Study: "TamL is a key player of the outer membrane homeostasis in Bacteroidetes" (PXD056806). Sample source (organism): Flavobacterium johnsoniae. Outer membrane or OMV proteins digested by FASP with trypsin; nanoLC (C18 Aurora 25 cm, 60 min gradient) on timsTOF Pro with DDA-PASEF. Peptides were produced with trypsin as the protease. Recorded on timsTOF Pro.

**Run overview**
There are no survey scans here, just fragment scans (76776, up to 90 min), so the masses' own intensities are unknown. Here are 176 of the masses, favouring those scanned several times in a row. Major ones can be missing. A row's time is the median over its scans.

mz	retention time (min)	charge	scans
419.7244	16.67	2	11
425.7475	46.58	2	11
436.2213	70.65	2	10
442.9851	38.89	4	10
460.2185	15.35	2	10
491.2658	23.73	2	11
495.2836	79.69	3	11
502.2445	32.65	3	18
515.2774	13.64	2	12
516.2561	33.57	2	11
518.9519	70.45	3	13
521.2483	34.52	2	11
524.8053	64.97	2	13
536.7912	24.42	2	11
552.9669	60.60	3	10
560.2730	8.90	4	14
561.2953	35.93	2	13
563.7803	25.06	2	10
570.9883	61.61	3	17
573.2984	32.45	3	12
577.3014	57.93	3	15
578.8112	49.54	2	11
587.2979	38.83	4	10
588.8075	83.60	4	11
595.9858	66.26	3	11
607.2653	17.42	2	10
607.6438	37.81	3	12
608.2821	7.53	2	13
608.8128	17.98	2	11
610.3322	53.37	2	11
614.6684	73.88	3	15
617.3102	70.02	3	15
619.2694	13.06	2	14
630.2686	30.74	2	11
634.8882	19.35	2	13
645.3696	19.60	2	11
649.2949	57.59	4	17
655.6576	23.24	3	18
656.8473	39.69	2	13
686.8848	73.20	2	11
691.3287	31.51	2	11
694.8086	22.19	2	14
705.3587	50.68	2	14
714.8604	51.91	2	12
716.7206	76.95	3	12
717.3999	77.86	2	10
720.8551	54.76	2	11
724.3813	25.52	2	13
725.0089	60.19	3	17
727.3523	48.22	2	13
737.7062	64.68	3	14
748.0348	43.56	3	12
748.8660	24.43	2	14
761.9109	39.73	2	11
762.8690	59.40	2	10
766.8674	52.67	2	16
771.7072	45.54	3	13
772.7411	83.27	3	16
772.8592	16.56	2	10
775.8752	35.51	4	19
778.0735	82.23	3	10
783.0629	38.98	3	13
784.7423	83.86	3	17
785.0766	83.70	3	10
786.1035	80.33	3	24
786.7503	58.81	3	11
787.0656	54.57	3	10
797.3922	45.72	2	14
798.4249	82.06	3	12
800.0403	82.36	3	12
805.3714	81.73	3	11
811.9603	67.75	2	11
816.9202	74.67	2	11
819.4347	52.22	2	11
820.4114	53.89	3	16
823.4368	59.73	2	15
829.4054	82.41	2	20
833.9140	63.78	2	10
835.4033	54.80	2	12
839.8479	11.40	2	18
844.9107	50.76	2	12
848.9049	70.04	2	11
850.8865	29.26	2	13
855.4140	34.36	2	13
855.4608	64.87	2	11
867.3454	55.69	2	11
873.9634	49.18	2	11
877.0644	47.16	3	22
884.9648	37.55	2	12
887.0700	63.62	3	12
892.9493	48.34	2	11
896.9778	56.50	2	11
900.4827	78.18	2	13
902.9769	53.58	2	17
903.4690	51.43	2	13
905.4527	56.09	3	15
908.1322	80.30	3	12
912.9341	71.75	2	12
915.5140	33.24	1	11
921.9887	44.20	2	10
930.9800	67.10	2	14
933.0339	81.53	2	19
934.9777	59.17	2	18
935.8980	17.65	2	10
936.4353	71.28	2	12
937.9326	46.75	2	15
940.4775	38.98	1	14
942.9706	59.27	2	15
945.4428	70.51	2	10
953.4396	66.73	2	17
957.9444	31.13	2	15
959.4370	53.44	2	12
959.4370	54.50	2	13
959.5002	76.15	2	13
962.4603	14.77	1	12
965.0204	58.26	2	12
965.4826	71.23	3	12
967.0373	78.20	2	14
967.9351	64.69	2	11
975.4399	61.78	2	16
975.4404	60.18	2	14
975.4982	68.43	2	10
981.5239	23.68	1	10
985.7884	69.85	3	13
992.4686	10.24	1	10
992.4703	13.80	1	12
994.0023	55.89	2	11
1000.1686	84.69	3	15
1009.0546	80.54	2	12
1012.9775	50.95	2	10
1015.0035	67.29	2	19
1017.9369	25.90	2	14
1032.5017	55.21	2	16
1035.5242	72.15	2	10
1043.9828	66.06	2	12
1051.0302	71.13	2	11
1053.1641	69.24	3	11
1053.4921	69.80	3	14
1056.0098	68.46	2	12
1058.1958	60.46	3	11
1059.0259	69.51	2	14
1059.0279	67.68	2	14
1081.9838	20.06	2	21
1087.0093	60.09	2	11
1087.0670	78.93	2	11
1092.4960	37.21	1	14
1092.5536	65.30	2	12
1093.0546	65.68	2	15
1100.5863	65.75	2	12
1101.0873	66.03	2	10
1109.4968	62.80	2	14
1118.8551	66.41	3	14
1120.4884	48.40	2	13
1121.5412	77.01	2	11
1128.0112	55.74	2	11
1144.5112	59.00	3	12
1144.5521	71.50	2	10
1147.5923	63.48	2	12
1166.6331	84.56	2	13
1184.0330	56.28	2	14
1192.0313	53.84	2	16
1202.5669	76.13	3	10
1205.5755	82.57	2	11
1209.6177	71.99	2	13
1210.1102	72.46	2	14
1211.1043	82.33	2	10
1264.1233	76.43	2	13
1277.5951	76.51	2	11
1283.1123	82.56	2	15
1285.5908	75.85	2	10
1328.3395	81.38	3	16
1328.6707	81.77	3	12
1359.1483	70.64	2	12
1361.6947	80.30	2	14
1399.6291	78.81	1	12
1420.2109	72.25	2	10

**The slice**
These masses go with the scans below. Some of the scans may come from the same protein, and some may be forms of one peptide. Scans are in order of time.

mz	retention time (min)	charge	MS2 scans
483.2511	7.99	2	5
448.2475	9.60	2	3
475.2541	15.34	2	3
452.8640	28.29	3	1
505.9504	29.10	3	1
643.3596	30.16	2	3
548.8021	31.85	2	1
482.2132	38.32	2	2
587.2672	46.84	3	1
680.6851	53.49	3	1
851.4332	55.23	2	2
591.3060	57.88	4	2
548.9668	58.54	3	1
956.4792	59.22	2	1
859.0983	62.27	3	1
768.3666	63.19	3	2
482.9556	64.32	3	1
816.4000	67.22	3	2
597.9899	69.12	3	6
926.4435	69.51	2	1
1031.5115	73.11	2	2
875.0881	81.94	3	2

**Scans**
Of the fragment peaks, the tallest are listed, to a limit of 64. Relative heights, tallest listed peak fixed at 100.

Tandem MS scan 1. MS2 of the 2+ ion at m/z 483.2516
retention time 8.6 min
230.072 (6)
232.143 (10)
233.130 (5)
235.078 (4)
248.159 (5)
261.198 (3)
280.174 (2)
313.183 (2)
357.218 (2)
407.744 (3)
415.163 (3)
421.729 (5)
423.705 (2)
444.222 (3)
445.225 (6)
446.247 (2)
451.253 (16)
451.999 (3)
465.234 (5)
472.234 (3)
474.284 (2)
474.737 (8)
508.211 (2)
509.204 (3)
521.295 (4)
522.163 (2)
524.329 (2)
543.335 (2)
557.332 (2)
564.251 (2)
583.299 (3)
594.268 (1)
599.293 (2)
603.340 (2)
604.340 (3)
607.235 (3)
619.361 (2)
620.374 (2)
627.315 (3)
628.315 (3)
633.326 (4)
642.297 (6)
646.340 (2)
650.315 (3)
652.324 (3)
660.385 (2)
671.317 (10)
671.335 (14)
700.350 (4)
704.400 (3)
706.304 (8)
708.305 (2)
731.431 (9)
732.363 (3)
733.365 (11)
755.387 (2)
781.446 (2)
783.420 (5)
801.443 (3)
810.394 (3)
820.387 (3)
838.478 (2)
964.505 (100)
Top hit: SM[Oxidation]KEDVLK, probability 90%
Assignments: 235.08 is b2+, 357.22 is y6-H2O++, 451.25 is precursor-CH4SO++, 474.28 is y4+, 474.74 is precursor-NH3++, 603.34 is y5+, 607.24 is b5+, 706.30 is b6+, 731.43 is y6+, 755.39 is b7-CH4SO+

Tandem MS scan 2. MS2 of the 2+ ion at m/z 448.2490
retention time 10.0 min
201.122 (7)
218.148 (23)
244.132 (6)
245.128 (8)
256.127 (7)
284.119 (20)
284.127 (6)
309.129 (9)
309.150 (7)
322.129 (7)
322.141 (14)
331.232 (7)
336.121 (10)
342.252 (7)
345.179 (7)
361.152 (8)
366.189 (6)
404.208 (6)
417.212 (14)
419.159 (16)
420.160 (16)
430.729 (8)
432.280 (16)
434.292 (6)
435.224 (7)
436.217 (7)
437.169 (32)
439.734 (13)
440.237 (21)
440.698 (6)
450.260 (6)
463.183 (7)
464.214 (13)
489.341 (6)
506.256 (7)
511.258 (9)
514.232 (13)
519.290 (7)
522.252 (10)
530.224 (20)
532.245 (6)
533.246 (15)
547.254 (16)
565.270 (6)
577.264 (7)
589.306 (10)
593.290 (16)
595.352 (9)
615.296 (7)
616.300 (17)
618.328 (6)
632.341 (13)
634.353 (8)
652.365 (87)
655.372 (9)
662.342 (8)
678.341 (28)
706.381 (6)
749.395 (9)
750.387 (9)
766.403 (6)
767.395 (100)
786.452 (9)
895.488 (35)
Top hit: KDGYTLAK, probability 99%
Assignments: 201.12 is y2-NH3+, 218.15 is y2+, 244.13 is b2+, 284.13 is b3-NH3+, 322.14 is int(GYT), 331.23 is y3+, 336.12 is int(DGY), 366.19 is b7-H2O++, 432.28 is y4+, 435.22 is int(GYTL), 436.22 is a4+, 437.17 is int(DGYT), 439.73 is precursor-NH3++, 464.21 is b4+, 547.25 is b5-H2O+, 565.27 is b5+, 595.35 is y5+, 634.35 is y6-H2O+, 652.37 is y6+, 678.34 is b6+, 749.40 is b7+, 767.40 is y7+, 895.49 is precursor+

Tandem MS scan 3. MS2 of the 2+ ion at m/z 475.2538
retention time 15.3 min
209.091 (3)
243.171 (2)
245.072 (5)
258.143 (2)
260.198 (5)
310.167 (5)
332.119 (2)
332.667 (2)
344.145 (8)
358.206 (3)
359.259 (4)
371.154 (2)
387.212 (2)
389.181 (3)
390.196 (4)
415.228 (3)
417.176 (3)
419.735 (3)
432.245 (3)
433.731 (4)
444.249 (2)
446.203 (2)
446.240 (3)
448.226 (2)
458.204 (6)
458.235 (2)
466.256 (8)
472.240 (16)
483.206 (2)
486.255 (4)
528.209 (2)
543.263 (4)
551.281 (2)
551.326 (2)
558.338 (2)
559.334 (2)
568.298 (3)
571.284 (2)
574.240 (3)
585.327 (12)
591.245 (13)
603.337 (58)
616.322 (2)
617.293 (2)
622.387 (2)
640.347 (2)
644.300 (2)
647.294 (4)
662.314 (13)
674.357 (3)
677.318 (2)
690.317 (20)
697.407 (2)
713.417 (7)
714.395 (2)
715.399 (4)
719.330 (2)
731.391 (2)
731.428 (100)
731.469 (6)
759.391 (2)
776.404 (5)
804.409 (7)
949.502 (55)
Against scan 1, the neutral mass is about 16.00 Da lighter. Recurring here: that scan's y5+ and y6+. Shifted by that mass: scan 1's b5+ to 591.25, b6+ to 690.32.
Top hit: SMKEDVLK, probability 95%
Assignments: 243.17 is y2-NH3+, 258.14 is int(KE), 260.20 is y2+, 344.15 is int(EDV), 458.20 is b4-H2O+, 466.26 is precursor-H2O++, 472.24 is int(KEDV), 585.33 is y5-H2O+, 591.25 is b5+, 603.34 is y5+, 690.32 is b6+, 713.42 is y6-H2O+, 714.40 is y6-NH3+, 731.43 is y6+, 949.50 is precursor+

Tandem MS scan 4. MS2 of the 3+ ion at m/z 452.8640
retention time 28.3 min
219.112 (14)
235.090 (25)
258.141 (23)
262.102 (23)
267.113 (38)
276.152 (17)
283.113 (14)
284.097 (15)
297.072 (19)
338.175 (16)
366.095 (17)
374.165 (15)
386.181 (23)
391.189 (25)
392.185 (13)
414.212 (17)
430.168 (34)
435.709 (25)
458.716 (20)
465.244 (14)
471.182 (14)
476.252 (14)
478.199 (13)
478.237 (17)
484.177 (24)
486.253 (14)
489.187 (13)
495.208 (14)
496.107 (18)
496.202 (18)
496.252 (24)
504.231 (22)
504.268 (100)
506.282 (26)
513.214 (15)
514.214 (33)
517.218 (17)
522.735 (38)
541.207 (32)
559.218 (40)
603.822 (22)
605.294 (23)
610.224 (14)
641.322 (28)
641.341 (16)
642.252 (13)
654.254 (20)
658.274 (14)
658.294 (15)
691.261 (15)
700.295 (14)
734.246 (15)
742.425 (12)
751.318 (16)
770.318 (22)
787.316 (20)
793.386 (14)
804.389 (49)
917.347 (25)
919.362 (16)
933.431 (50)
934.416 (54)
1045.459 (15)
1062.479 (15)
Top hit: YMEEYHLDEK, probability 99%
Assignments: 258.14 is y2-H2O+, 267.11 is a2+, 276.15 is y2+, 391.19 is y3+, 414.21 is int(YHL), 486.25 is y4-H2O+, 504.27 is y4+, 522.74 is y8-H2O++, 559.22 is int(EEYH), 641.32 is y5+, 804.39 is y6+, 933.43 is y7+, 1045.46 is y8-NH3+, 1062.48 is y8+

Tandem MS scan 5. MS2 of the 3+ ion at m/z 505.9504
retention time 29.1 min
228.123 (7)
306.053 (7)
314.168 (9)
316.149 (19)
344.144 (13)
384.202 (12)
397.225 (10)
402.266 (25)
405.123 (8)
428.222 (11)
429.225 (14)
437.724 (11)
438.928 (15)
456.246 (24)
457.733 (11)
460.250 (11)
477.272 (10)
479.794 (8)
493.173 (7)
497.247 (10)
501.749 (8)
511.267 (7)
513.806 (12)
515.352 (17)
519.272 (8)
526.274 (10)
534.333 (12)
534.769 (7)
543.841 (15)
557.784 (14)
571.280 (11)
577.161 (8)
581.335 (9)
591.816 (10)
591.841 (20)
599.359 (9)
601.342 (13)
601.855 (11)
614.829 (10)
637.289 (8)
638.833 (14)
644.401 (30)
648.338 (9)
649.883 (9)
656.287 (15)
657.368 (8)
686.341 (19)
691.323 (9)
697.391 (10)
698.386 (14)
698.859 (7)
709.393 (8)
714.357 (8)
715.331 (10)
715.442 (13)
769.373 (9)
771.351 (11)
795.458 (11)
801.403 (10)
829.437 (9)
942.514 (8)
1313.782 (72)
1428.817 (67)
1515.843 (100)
Top hit: SDLDKNKAEIAALK, probability 99%
Assignments: 314.17 is int(AEI), 316.15 is b3+, 344.14 is int(DLD), 402.27 is y4+, 428.22 is b8-NH3++, 515.35 is y5+, 534.33 is y10-H2O++, 557.78 is b10++, 591.84 is y11-H2O++, 644.40 is y6+, 656.29 is b6-NH3+, 715.44 is y7+, 801.40 is b7+, 1313.78 is y12+, 1428.82 is y13+, 1515.84 is precursor+

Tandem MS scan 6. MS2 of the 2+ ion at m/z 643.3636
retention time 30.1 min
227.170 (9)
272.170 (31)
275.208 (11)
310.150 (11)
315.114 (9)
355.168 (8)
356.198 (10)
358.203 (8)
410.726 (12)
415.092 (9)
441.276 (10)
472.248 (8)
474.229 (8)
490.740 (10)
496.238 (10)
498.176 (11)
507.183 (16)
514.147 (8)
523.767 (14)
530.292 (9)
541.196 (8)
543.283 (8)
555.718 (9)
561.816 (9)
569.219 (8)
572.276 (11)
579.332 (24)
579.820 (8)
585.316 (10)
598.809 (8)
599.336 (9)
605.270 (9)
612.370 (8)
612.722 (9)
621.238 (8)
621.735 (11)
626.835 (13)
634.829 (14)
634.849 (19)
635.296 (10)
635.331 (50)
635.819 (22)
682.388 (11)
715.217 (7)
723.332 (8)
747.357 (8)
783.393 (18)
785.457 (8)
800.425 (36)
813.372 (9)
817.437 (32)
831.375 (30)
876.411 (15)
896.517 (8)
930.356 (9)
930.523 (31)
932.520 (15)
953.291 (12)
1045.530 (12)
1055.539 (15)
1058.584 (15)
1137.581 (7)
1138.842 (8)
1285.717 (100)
Top hit: AGVQLQADLDKK, probability 99%
Assignments: 275.21 is y2+, 356.20 is b4+, 579.33 is y10++, 599.34 is y11-NH3++, 634.85 is precursor-NH3++, 783.39 is b8+, 800.43 is y7-NH3+, 817.44 is y7+, 930.52 is y8+, 1058.58 is y9+, 1285.72 is precursor+

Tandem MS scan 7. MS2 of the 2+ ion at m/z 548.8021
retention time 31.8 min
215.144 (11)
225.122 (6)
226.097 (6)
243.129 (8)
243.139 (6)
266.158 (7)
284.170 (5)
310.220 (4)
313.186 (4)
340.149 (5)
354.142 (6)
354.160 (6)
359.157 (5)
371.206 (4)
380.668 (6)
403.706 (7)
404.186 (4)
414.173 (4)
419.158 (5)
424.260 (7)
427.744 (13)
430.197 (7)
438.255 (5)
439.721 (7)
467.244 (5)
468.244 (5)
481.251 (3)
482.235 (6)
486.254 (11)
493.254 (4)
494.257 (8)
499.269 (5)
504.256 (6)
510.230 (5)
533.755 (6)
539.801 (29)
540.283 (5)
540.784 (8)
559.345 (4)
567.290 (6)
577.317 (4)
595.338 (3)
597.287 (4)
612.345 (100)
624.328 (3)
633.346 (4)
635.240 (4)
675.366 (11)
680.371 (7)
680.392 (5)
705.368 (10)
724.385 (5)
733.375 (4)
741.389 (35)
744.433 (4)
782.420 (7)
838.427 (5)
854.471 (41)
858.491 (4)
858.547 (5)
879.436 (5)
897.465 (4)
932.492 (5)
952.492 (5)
Top hit: ELLELQSHK, probability 99%
Assignments: 225.12 is b2-H2O+, 243.14 is b2+, 284.17 is y2+, 371.21 is y3+, 427.74 is y7++, 467.24 is b4-H2O+, 481.25 is y4-H2O+, 482.24 is y4-NH3+, 499.27 is y4+, 539.80 is precursor-H2O++, 540.28 is precursor-NH3++, 612.35 is y5+, 741.39 is y6+, 854.47 is y7+, 932.49 is b8-H2O+

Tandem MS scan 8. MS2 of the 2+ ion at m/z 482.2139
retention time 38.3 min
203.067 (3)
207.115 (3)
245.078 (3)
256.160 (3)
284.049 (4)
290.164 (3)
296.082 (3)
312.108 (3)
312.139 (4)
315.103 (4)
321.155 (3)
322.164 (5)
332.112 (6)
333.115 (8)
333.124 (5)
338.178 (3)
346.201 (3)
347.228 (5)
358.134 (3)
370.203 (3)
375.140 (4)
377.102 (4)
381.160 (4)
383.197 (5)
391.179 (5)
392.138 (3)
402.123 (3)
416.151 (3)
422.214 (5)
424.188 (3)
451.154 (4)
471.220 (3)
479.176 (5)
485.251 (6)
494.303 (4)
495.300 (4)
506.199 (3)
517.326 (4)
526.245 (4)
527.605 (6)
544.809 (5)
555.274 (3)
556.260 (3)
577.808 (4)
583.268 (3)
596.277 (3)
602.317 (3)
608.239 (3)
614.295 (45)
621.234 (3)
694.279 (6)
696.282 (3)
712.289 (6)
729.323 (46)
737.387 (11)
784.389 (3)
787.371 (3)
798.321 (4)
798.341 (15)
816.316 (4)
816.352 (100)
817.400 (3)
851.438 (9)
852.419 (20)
Top hit: FSDEFYR, probability 99%
Assignments: 203.07 is int(SD), 207.12 is a2+, 245.08 is int(DE), 321.16 is y2-NH3+, 338.18 is y2+, 479.18 is b4+, 485.25 is y3+, 596.28 is y4-H2O+, 608.24 is b5-H2O+, 614.30 is y4+, 712.29 is y5-NH3+, 729.32 is y5+, 798.34 is y6-H2O+, 816.35 is y6+

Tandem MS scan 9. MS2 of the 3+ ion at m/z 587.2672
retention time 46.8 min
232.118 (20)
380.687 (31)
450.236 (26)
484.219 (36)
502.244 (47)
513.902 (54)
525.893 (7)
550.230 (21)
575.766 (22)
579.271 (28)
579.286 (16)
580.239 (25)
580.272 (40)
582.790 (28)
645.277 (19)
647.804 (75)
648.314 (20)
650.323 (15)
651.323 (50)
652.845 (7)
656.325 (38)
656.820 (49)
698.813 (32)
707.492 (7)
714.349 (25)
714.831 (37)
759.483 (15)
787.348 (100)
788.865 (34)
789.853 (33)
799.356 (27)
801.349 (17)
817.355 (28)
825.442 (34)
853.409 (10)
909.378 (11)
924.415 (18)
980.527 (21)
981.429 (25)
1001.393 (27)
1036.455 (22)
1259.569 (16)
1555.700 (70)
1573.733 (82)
Top hit: GEFDFKQEEAETAMK, probability 99%
Assignments: 450.24 is y4+, 579.29 is y5+, 582.79 is y10++, 647.80 is y11-NH3++, 650.32 is y6+, 656.33 is y11++, 981.43 is b8+, 1036.46 is y9+, 1555.70 is y13-H2O+, 1573.73 is y13+

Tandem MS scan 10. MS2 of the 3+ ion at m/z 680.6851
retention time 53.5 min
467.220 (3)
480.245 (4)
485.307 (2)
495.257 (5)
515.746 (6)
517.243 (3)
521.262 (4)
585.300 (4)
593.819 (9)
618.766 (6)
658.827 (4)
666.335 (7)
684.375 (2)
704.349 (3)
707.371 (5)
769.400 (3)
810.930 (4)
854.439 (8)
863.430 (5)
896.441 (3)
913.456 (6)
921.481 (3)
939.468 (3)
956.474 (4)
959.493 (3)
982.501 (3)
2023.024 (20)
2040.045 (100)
Top hit: KSADTKAEQVQFEFNIGK, probability 90%
Assignments: 480.25 is b9++, 521.26 is b10-NH3++, 585.30 is b11-NH3++, 658.83 is b12-NH3++, 684.38 is b7-H2O+, 707.37 is y6+, 769.40 is y13++, 810.93 is y14-H2O++, 854.44 is y7+, 956.47 is y17++, 959.49 is b9+, 982.50 is y8+, 2040.05 is precursor+

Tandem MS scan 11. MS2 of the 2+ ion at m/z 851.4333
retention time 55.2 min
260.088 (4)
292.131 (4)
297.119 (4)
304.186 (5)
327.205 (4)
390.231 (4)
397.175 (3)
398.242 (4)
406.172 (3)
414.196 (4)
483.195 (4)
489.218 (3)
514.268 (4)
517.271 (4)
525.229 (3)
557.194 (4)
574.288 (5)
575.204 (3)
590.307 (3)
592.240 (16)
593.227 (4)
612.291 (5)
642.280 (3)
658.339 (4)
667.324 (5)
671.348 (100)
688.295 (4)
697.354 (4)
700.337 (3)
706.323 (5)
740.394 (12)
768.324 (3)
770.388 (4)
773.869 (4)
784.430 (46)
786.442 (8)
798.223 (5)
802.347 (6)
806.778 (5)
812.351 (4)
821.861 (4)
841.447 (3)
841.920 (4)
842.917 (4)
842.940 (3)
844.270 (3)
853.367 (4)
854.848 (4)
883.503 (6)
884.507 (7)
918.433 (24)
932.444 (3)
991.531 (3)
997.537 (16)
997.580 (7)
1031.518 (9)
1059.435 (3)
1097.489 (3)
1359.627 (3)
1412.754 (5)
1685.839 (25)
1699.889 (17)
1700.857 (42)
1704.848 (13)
Top hit: YQNADINVLPADNVR, probability 99%
Assignments: 292.13 is b2+, 327.21 is int(INV), 406.17 is b3+, 414.20 is int(NADI), 574.29 is y5+, 575.20 is b5-NH3+, 592.24 is b5+, 671.35 is y6+, 688.30 is b6-NH3+, 697.35 is y13-NH3++, 784.43 is y7+, 802.35 is b7-NH3+, 842.92 is precursor-NH3++, 883.50 is y8+, 884.51 is y8+ isotope, 918.43 is b8+, 997.54 is y9+, 1031.52 is b9+

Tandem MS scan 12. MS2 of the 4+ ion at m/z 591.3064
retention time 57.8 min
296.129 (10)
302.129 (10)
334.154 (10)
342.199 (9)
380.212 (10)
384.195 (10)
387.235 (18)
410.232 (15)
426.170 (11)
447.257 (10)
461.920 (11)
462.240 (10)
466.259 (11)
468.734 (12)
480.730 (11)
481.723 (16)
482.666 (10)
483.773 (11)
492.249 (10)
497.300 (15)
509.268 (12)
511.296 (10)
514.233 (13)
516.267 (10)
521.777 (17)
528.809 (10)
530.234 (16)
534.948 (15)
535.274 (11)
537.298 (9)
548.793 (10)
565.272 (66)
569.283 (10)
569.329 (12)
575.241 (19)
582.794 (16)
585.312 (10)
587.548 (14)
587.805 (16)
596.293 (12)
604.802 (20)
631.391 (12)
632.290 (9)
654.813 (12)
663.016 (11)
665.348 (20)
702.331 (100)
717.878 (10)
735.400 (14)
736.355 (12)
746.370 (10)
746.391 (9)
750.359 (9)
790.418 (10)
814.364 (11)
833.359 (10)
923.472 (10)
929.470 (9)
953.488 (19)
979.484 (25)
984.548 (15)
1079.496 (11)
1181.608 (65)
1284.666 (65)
Top hit: KYLKSDEDVEILNIHGEGFR, probability 90%
Assignments: 387.24 is b3-H2O+, 461.92 is y12+++, 481.72 is b8-NH3++, 521.78 is y9++, 565.27 is y5+, 702.33 is y6+, 735.40 is b6+, 929.47 is y8+, 979.48 is b8+, 1181.61 is precursor++, 1284.67 is y11+

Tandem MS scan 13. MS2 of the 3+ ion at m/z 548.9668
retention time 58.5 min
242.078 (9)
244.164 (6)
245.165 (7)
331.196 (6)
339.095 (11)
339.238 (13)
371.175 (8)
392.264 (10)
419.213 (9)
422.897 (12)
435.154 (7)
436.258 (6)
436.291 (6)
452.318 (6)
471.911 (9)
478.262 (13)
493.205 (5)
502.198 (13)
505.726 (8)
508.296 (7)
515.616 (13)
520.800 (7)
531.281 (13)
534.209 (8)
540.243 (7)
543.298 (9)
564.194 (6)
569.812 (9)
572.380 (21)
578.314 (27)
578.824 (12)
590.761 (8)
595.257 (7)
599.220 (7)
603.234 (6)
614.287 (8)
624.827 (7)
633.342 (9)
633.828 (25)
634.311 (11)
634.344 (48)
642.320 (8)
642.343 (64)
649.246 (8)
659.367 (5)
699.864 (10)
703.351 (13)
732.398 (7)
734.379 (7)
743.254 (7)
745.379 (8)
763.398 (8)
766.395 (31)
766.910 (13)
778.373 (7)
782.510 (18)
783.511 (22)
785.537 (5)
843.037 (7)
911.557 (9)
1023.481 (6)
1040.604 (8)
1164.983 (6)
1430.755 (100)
Top hit: LTFQDEEPIKLSPK, probability 99%
Assignments: 244.16 is y2+, 331.20 is y3+, 339.24 is int(PIK), 452.32 is int(PIKL), 520.80 is y9++, 543.30 is precursor-NH3+++, 572.38 is y5+, 578.31 is y10++, 633.34 is y11-H2O++, 633.83 is y11-NH3++, 642.34 is y11++, 766.40 is y13++, 782.51 is y7+, 911.56 is y8+, 1040.60 is y9+, 1430.76 is y12+

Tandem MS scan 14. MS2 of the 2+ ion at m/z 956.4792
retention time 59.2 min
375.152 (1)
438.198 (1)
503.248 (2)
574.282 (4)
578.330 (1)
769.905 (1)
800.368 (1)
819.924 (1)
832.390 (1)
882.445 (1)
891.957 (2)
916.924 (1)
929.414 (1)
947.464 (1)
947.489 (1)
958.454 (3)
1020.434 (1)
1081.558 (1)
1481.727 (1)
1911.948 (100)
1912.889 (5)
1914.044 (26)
Top hit: SADTKAEQVQFEFNIGK, probability 90%
Assignments: 375.15 is b4+, 503.25 is b5+, 574.28 is b6+, 578.33 is y5+, 819.92 is y14++, 947.46 is precursor-H2O++, 1081.56 is y9+, 1911.95 is precursor+

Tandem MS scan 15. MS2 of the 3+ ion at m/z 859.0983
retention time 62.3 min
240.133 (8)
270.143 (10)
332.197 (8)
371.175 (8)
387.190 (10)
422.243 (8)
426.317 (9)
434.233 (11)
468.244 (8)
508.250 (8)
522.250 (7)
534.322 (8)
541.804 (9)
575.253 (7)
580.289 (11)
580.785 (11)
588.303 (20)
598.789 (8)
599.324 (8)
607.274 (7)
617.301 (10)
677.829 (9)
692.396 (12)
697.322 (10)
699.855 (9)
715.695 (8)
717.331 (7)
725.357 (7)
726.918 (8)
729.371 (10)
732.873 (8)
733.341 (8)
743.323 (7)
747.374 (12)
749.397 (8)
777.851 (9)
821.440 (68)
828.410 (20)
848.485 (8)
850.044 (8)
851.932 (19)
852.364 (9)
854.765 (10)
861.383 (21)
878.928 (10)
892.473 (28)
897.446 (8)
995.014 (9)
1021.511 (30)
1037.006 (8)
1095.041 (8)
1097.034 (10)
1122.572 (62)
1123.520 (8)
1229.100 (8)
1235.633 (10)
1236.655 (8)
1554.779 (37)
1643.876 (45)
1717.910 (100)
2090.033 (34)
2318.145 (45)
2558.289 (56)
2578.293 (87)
Top hit: EKEVNDLYSVYITEAEGTTGTKK, probability 99%
Assignments: 240.13 is b2-H2O+, 387.19 is b3+, 468.24 is b4-H2O+, 534.32 is y5+, 580.29 is b10-H2O++, 580.79 is b10-NH3++, 692.40 is y7+, 697.32 is b6-H2O+, 699.86 is y13++, 749.40 is y14++, 821.44 is y8+, 828.41 is b7+, 892.47 is y9+, 1021.51 is y10+, 1037.01 is y19-NH3++, 1095.04 is y20++, 1122.57 is y11+, 1235.63 is y12+, 1554.78 is b13+, 2090.03 is y19+, 2318.15 is y21+

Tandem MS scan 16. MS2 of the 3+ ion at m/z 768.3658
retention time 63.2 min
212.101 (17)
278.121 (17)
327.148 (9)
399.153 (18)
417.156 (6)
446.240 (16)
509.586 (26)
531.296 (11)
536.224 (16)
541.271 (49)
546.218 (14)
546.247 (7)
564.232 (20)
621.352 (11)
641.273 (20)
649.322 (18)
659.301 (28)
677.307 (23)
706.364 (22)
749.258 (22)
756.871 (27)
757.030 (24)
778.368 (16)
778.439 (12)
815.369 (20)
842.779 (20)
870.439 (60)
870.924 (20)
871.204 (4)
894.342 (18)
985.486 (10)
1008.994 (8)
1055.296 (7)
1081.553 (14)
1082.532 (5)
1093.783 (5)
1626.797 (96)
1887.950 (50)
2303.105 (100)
Top hit: EASEFITDNSKPNYSIFNAR, probability 90%
Assignments: 399.15 is b4-H2O+, 417.16 is b4+, 446.24 is int(IFNA), 541.27 is y9++, 546.22 is b5-H2O+, 564.23 is b5+, 649.32 is a6+, 659.30 is b6-H2O+, 677.31 is b6+, 778.37 is b7+, 870.44 is y7+, 1081.55 is y9+, 1626.80 is y14+

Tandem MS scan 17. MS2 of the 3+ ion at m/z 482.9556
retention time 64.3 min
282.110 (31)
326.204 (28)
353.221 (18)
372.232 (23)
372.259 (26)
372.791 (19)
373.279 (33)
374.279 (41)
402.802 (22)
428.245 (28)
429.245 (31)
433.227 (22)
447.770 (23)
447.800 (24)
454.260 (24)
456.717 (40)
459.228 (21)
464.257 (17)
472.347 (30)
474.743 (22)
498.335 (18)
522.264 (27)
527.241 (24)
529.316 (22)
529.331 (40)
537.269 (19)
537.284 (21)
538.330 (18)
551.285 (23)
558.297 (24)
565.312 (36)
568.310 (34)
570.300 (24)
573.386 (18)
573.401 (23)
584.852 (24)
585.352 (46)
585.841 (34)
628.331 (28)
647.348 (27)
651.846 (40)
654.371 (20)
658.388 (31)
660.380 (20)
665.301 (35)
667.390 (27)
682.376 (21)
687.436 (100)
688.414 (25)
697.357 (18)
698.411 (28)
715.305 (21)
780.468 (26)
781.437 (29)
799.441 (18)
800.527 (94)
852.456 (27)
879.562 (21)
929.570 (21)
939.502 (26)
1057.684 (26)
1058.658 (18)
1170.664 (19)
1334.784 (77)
Top hit: IFEKEINTVLLK, probability 99%
Assignments: 373.28 is y3+, 472.35 is y4+, 529.33 is y9++, 573.40 is y5+, 584.85 is y10-H2O++, 585.35 is y10-NH3++, 647.35 is b5+, 658.39 is y11-H2O++, 667.39 is y11++, 687.44 is y6+, 800.53 is y7+, 929.57 is y8+

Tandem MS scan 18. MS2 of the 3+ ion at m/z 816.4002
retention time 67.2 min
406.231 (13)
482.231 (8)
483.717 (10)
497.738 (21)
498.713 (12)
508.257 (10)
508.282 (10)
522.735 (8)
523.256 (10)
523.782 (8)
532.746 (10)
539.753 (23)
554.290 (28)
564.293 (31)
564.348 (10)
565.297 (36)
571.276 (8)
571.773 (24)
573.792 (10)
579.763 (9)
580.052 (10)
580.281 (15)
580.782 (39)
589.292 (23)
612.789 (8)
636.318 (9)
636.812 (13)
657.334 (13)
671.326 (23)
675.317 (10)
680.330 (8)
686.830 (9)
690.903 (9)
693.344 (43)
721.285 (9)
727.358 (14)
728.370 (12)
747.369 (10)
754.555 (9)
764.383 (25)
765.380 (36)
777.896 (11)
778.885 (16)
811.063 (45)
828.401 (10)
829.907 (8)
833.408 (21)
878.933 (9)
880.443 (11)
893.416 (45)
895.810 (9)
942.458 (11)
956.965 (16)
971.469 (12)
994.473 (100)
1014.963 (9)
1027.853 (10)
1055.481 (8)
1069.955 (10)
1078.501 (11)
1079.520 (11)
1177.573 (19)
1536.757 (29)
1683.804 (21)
Relative to scan 15, the neutral mass is about 128.09 Da lighter. The peaks in common include scan 15's b7+. Moved by the same mass: scan 15's y5+ to 406.23 (y4+ here), y7+ to 564.29 (y6+ here), y8+ to 693.34 (y7+ here), y9+ to 764.38 (y8+ here), y10+ to 893.42 (y9+ here).
Top hit: EKEVNDLYSVYITEAEGTTGTK, probability 90%
Assignments: 406.23 is y4+, 497.74 is y10++, 539.75 is b9++, 554.29 is y11++, 564.29 is y6+, 580.28 is b10-H2O++, 580.78 is b10-NH3++, 589.29 is b10++, 693.34 is y7+, 727.36 is b12++, 764.38 is y8+, 777.90 is b13++, 828.40 is b7+, 833.41 is b14-H2O++, 893.42 is y9+, 942.46 is b16++, 994.47 is y10+, 1078.50 is b9+, 1177.57 is b10+, 1536.76 is b13-H2O+, 1683.80 is b14+

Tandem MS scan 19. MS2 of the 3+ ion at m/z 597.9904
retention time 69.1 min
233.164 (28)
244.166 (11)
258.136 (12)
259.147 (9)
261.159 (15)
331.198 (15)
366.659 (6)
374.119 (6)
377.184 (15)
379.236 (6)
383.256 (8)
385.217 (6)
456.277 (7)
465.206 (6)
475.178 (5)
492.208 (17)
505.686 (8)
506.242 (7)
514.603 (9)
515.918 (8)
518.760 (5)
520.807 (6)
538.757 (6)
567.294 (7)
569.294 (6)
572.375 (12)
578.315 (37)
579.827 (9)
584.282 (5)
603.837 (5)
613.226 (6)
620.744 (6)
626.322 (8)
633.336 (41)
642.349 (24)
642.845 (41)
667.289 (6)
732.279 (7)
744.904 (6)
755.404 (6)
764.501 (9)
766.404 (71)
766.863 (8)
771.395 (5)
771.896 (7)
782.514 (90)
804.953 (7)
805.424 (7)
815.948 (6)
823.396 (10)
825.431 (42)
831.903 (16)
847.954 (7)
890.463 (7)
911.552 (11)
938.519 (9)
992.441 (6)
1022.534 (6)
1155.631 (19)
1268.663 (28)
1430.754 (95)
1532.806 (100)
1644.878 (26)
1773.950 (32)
Relative to scan 13, the neutral mass is about 147.07 Da heavier. Recurring here: scan 13's y5+, y7+, y8+, y9++, y10++, y11++, y12+ and y13++.
Top hit: FLTFQDEEPIKLSPK, probability 99%
Assignments: 233.16 is a2+, 244.17 is y2+, 261.16 is b2+, 331.20 is y3+, 374.12 is int(DEE), 377.18 is int(TFQ), 456.28 is y8++, 492.21 is int(TFQD), 520.81 is y9++, 572.38 is y5+, 578.32 is y10++, 633.34 is y11-H2O++, 642.35 is y11++, 764.50 is y7-H2O+, 766.40 is y13++, 782.51 is y7+, 911.55 is y8+, 992.44 is b8-H2O+, 1155.63 is y10+, 1430.75 is y12+, 1644.88 is y14+

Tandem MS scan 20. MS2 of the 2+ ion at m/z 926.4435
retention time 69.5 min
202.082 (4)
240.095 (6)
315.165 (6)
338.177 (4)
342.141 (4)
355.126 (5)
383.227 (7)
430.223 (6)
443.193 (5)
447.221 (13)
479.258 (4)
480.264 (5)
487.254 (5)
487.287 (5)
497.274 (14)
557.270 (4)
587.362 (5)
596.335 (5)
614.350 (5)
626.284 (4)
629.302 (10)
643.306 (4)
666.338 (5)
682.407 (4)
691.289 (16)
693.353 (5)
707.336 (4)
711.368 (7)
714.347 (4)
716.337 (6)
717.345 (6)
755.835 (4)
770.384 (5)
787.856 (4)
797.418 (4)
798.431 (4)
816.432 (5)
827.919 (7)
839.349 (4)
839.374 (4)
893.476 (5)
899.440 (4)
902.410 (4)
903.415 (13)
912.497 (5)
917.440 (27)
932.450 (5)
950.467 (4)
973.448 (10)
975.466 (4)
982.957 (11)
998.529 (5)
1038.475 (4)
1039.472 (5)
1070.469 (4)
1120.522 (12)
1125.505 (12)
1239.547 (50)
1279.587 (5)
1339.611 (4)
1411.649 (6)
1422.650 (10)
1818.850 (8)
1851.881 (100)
Top hit: AGTLSGSSAFAWSQYYR, probability 99%
Assignments: 338.18 is y2+, 430.22 is b5+, 487.25 is b6+, 629.30 is y4+, 643.31 is b8-H2O+, 714.35 is b9-H2O+, 716.34 is y5+, 902.41 is y6+, 917.44 is precursor-H2O++, 932.45 is b11-H2O+, 950.47 is b11+, 973.45 is y7+, 1120.52 is y8+, 1422.65 is y12+
Probably mixed in: NSLSLVNSISFEDGNEK, charge 2, m/z 926.95; its peaks: 202.08 is b2+, 315.17 is b3+, 447.22 is y4+, 614.35 is b6+, 691.29 is y6+, 1038.48 is y9+, 1125.51 is y10+, 1239.55 is y11+

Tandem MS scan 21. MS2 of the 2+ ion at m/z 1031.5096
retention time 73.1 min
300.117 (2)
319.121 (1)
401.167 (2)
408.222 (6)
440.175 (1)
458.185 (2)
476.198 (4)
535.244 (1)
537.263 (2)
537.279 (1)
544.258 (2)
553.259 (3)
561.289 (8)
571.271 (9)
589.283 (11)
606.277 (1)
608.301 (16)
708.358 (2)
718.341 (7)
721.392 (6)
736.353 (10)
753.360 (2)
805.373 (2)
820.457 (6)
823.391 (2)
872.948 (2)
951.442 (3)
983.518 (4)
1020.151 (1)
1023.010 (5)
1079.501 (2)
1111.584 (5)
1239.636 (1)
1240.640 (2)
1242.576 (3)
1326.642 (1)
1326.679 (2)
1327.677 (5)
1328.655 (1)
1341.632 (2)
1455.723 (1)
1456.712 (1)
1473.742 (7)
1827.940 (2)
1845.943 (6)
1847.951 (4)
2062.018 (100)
Top hit: SETTGIFSQQYVIAEGGFK, probability 99%
Assignments: 300.12 is b3-H2O+, 401.17 is b4-H2O+, 408.22 is y4+, 458.19 is b5-H2O+, 476.20 is b5+, 537.26 is y5+, 561.29 is a6+, 571.27 is b6-H2O+, 589.28 is b6+, 608.30 is y6+, 708.36 is a7+, 718.34 is b7-H2O+, 721.39 is y7+, 736.35 is b7+, 805.37 is b8-H2O+, 820.46 is y8+, 823.39 is b8+, 872.95 is y16++, 951.44 is b9+, 983.52 is y9+, 1023.01 is precursor-NH3++, 1079.50 is b10+, 1111.58 is y10+, 1239.64 is y11+, 1240.64 is y11+ isotope, 1242.58 is b11+, 1326.68 is y12+, 1341.63 is b12+, 1455.72 is y13-H2O+, 1456.71 is y13-NH3+, 1473.74 is y13+, 1827.94 is y17-H2O+, 1845.94 is y17+, 2062.02 is precursor+

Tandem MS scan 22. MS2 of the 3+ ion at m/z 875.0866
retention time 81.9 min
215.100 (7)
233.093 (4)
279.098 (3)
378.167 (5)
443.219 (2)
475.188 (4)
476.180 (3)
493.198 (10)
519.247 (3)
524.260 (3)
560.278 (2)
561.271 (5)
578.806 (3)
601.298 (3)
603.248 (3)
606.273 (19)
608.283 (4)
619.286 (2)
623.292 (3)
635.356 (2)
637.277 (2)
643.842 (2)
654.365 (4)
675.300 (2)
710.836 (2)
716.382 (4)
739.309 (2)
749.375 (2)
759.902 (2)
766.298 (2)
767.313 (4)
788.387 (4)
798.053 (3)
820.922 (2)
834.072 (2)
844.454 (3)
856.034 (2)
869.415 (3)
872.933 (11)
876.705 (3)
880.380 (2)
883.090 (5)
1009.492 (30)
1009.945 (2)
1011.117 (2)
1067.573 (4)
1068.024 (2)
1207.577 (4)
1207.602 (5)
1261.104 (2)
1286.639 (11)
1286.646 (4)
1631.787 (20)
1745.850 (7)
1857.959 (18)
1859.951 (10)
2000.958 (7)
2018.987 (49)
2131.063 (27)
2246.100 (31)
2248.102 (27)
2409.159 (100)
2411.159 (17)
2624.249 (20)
Top hit: DVYDLC[Carbamidomethyl]ILDVMMPYKDGYTLAK, probability 90%
Assignments: 215.10 is b2+, 279.10 is int(YD), 378.17 is b3+, 475.19 is b4-H2O+, 493.20 is b4+, 561.27 is int(PYKDG), 606.27 is b5+, 749.38 is y7-H2O+, 766.30 is b6+, 869.42 is precursor-NH3+++, 872.93 is y15++, 1009.49 is y17++, 1286.65 is y11+, 1631.79 is y14+, 1857.96 is y16+, 2000.96 is y17-NH3+, 2131.06 is y18+, 2246.10 is y19+, 2409.16 is y20+

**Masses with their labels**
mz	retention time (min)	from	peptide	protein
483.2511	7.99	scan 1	SM[Oxidation]KEDVLK	DNA-binding response regulator, OmpR family, contains REC and winged-helix (WHTH) domain (A0A1M5MBT7)
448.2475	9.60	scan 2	KDGYTLAK	DNA-binding response regulator, OmpR family, contains REC and winged-helix (WHTH) domain (A0A1M5MBT7)
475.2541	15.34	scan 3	SMKEDVLK	DNA-binding response regulator, OmpR family, contains REC and winged-helix (WHTH) domain (A0A1M5MBT7)
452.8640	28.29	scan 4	YMEEYHLDEK	Aminopeptidase (A5FBB6)
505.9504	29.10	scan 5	SDLDKNKAEIAALK	DUF4407 domain-containing protein (A5FK71)
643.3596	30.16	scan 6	AGVQLQADLDKK	DUF4407 domain-containing protein (A5FK71)
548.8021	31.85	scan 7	ELLELQSHK	DUF4407 domain-containing protein (A5FK71)
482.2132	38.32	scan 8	FSDEFYR	Aminopeptidase (A5FBB6)
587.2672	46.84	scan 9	GEFDFKQEEAETAMK	DUF4407 domain-containing protein (A5FK71)
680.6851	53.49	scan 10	KSADTKAEQVQFEFNIGK	DNA-binding response regulator, OmpR family, contains REC and winged-helix (WHTH) domain (A0A1M5MBT7)
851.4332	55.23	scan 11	YQNADINVLPADNVR	SusC-like TonB-dependent receptor (A5FCW4)
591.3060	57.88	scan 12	KYLKSDEDVEILNIHGEGFR	DNA-binding response regulator, OmpR family, contains REC and winged-helix (WHTH) domain (A0A1M5MBT7)
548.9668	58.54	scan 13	LTFQDEEPIKLSPK	DNA-binding response regulator, OmpR family, contains REC and winged-helix (WHTH) domain (A0A1M5MBT7)
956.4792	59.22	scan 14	SADTKAEQVQFEFNIGK	DNA-binding response regulator, OmpR family, contains REC and winged-helix (WHTH) domain (A0A1M5MBT7)
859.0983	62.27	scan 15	EKEVNDLYSVYITEAEGTTGTKK	DUF4407 domain-containing protein (A5FK71)
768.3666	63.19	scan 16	EASEFITDNSKPNYSIFNAR	Aminopeptidase (A5FBB6)
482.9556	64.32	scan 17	IFEKEINTVLLK	DUF4407 domain-containing protein (A5FK71)
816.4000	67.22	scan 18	EKEVNDLYSVYITEAEGTTGTK	DUF4407 domain-containing protein (A5FK71)
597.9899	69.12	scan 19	FLTFQDEEPIKLSPK	DNA-binding response regulator, OmpR family, contains REC and winged-helix (WHTH) domain (A0A1M5MBT7)
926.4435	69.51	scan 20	AGTLSGSSAFAWSQYYR	Aminopeptidase (A5FBB6)
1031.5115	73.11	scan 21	SETTGIFSQQYVIAEGGFK	Aminopeptidase (A5FBB6)
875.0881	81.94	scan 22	DVYDLC[Carbamidomethyl]ILDVMMPYKDGYTLAK	DNA-binding response regulator, OmpR family, contains REC and winged-helix (WHTH) domain (A0A1M5MBT7)

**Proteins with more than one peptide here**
- Scans 1, 2, 3, 10, 12, 13, 14, 19 and 22: 8 peptides of DNA-binding response regulator, OmpR family, contains REC and winged-helix (WHTH) domain (SAMN05444388_104116, A0A1M5MBT7). These scans cover residues 48-69, 87-94, 124-141, 150-164 and 210-229 of its 238 residues.
- Scans 4, 8, 16, 20 and 21: 5 peptides of Aminopeptidase (Fjoh_4511, A5FBB6). These scans cover residues 51-57, 337-346, 621-637, 695-714 and 796-814 of its 915 residues.
- Scans 5, 6, 7, 9, 15, 17 and 18: 7 peptides of DUF4407 domain-containing protein (Fjoh_1369, A5FK71). These scans cover residues 117-128, 147-160, 167-189, 227-238, 291-305 and 349-357 of its 366 residues.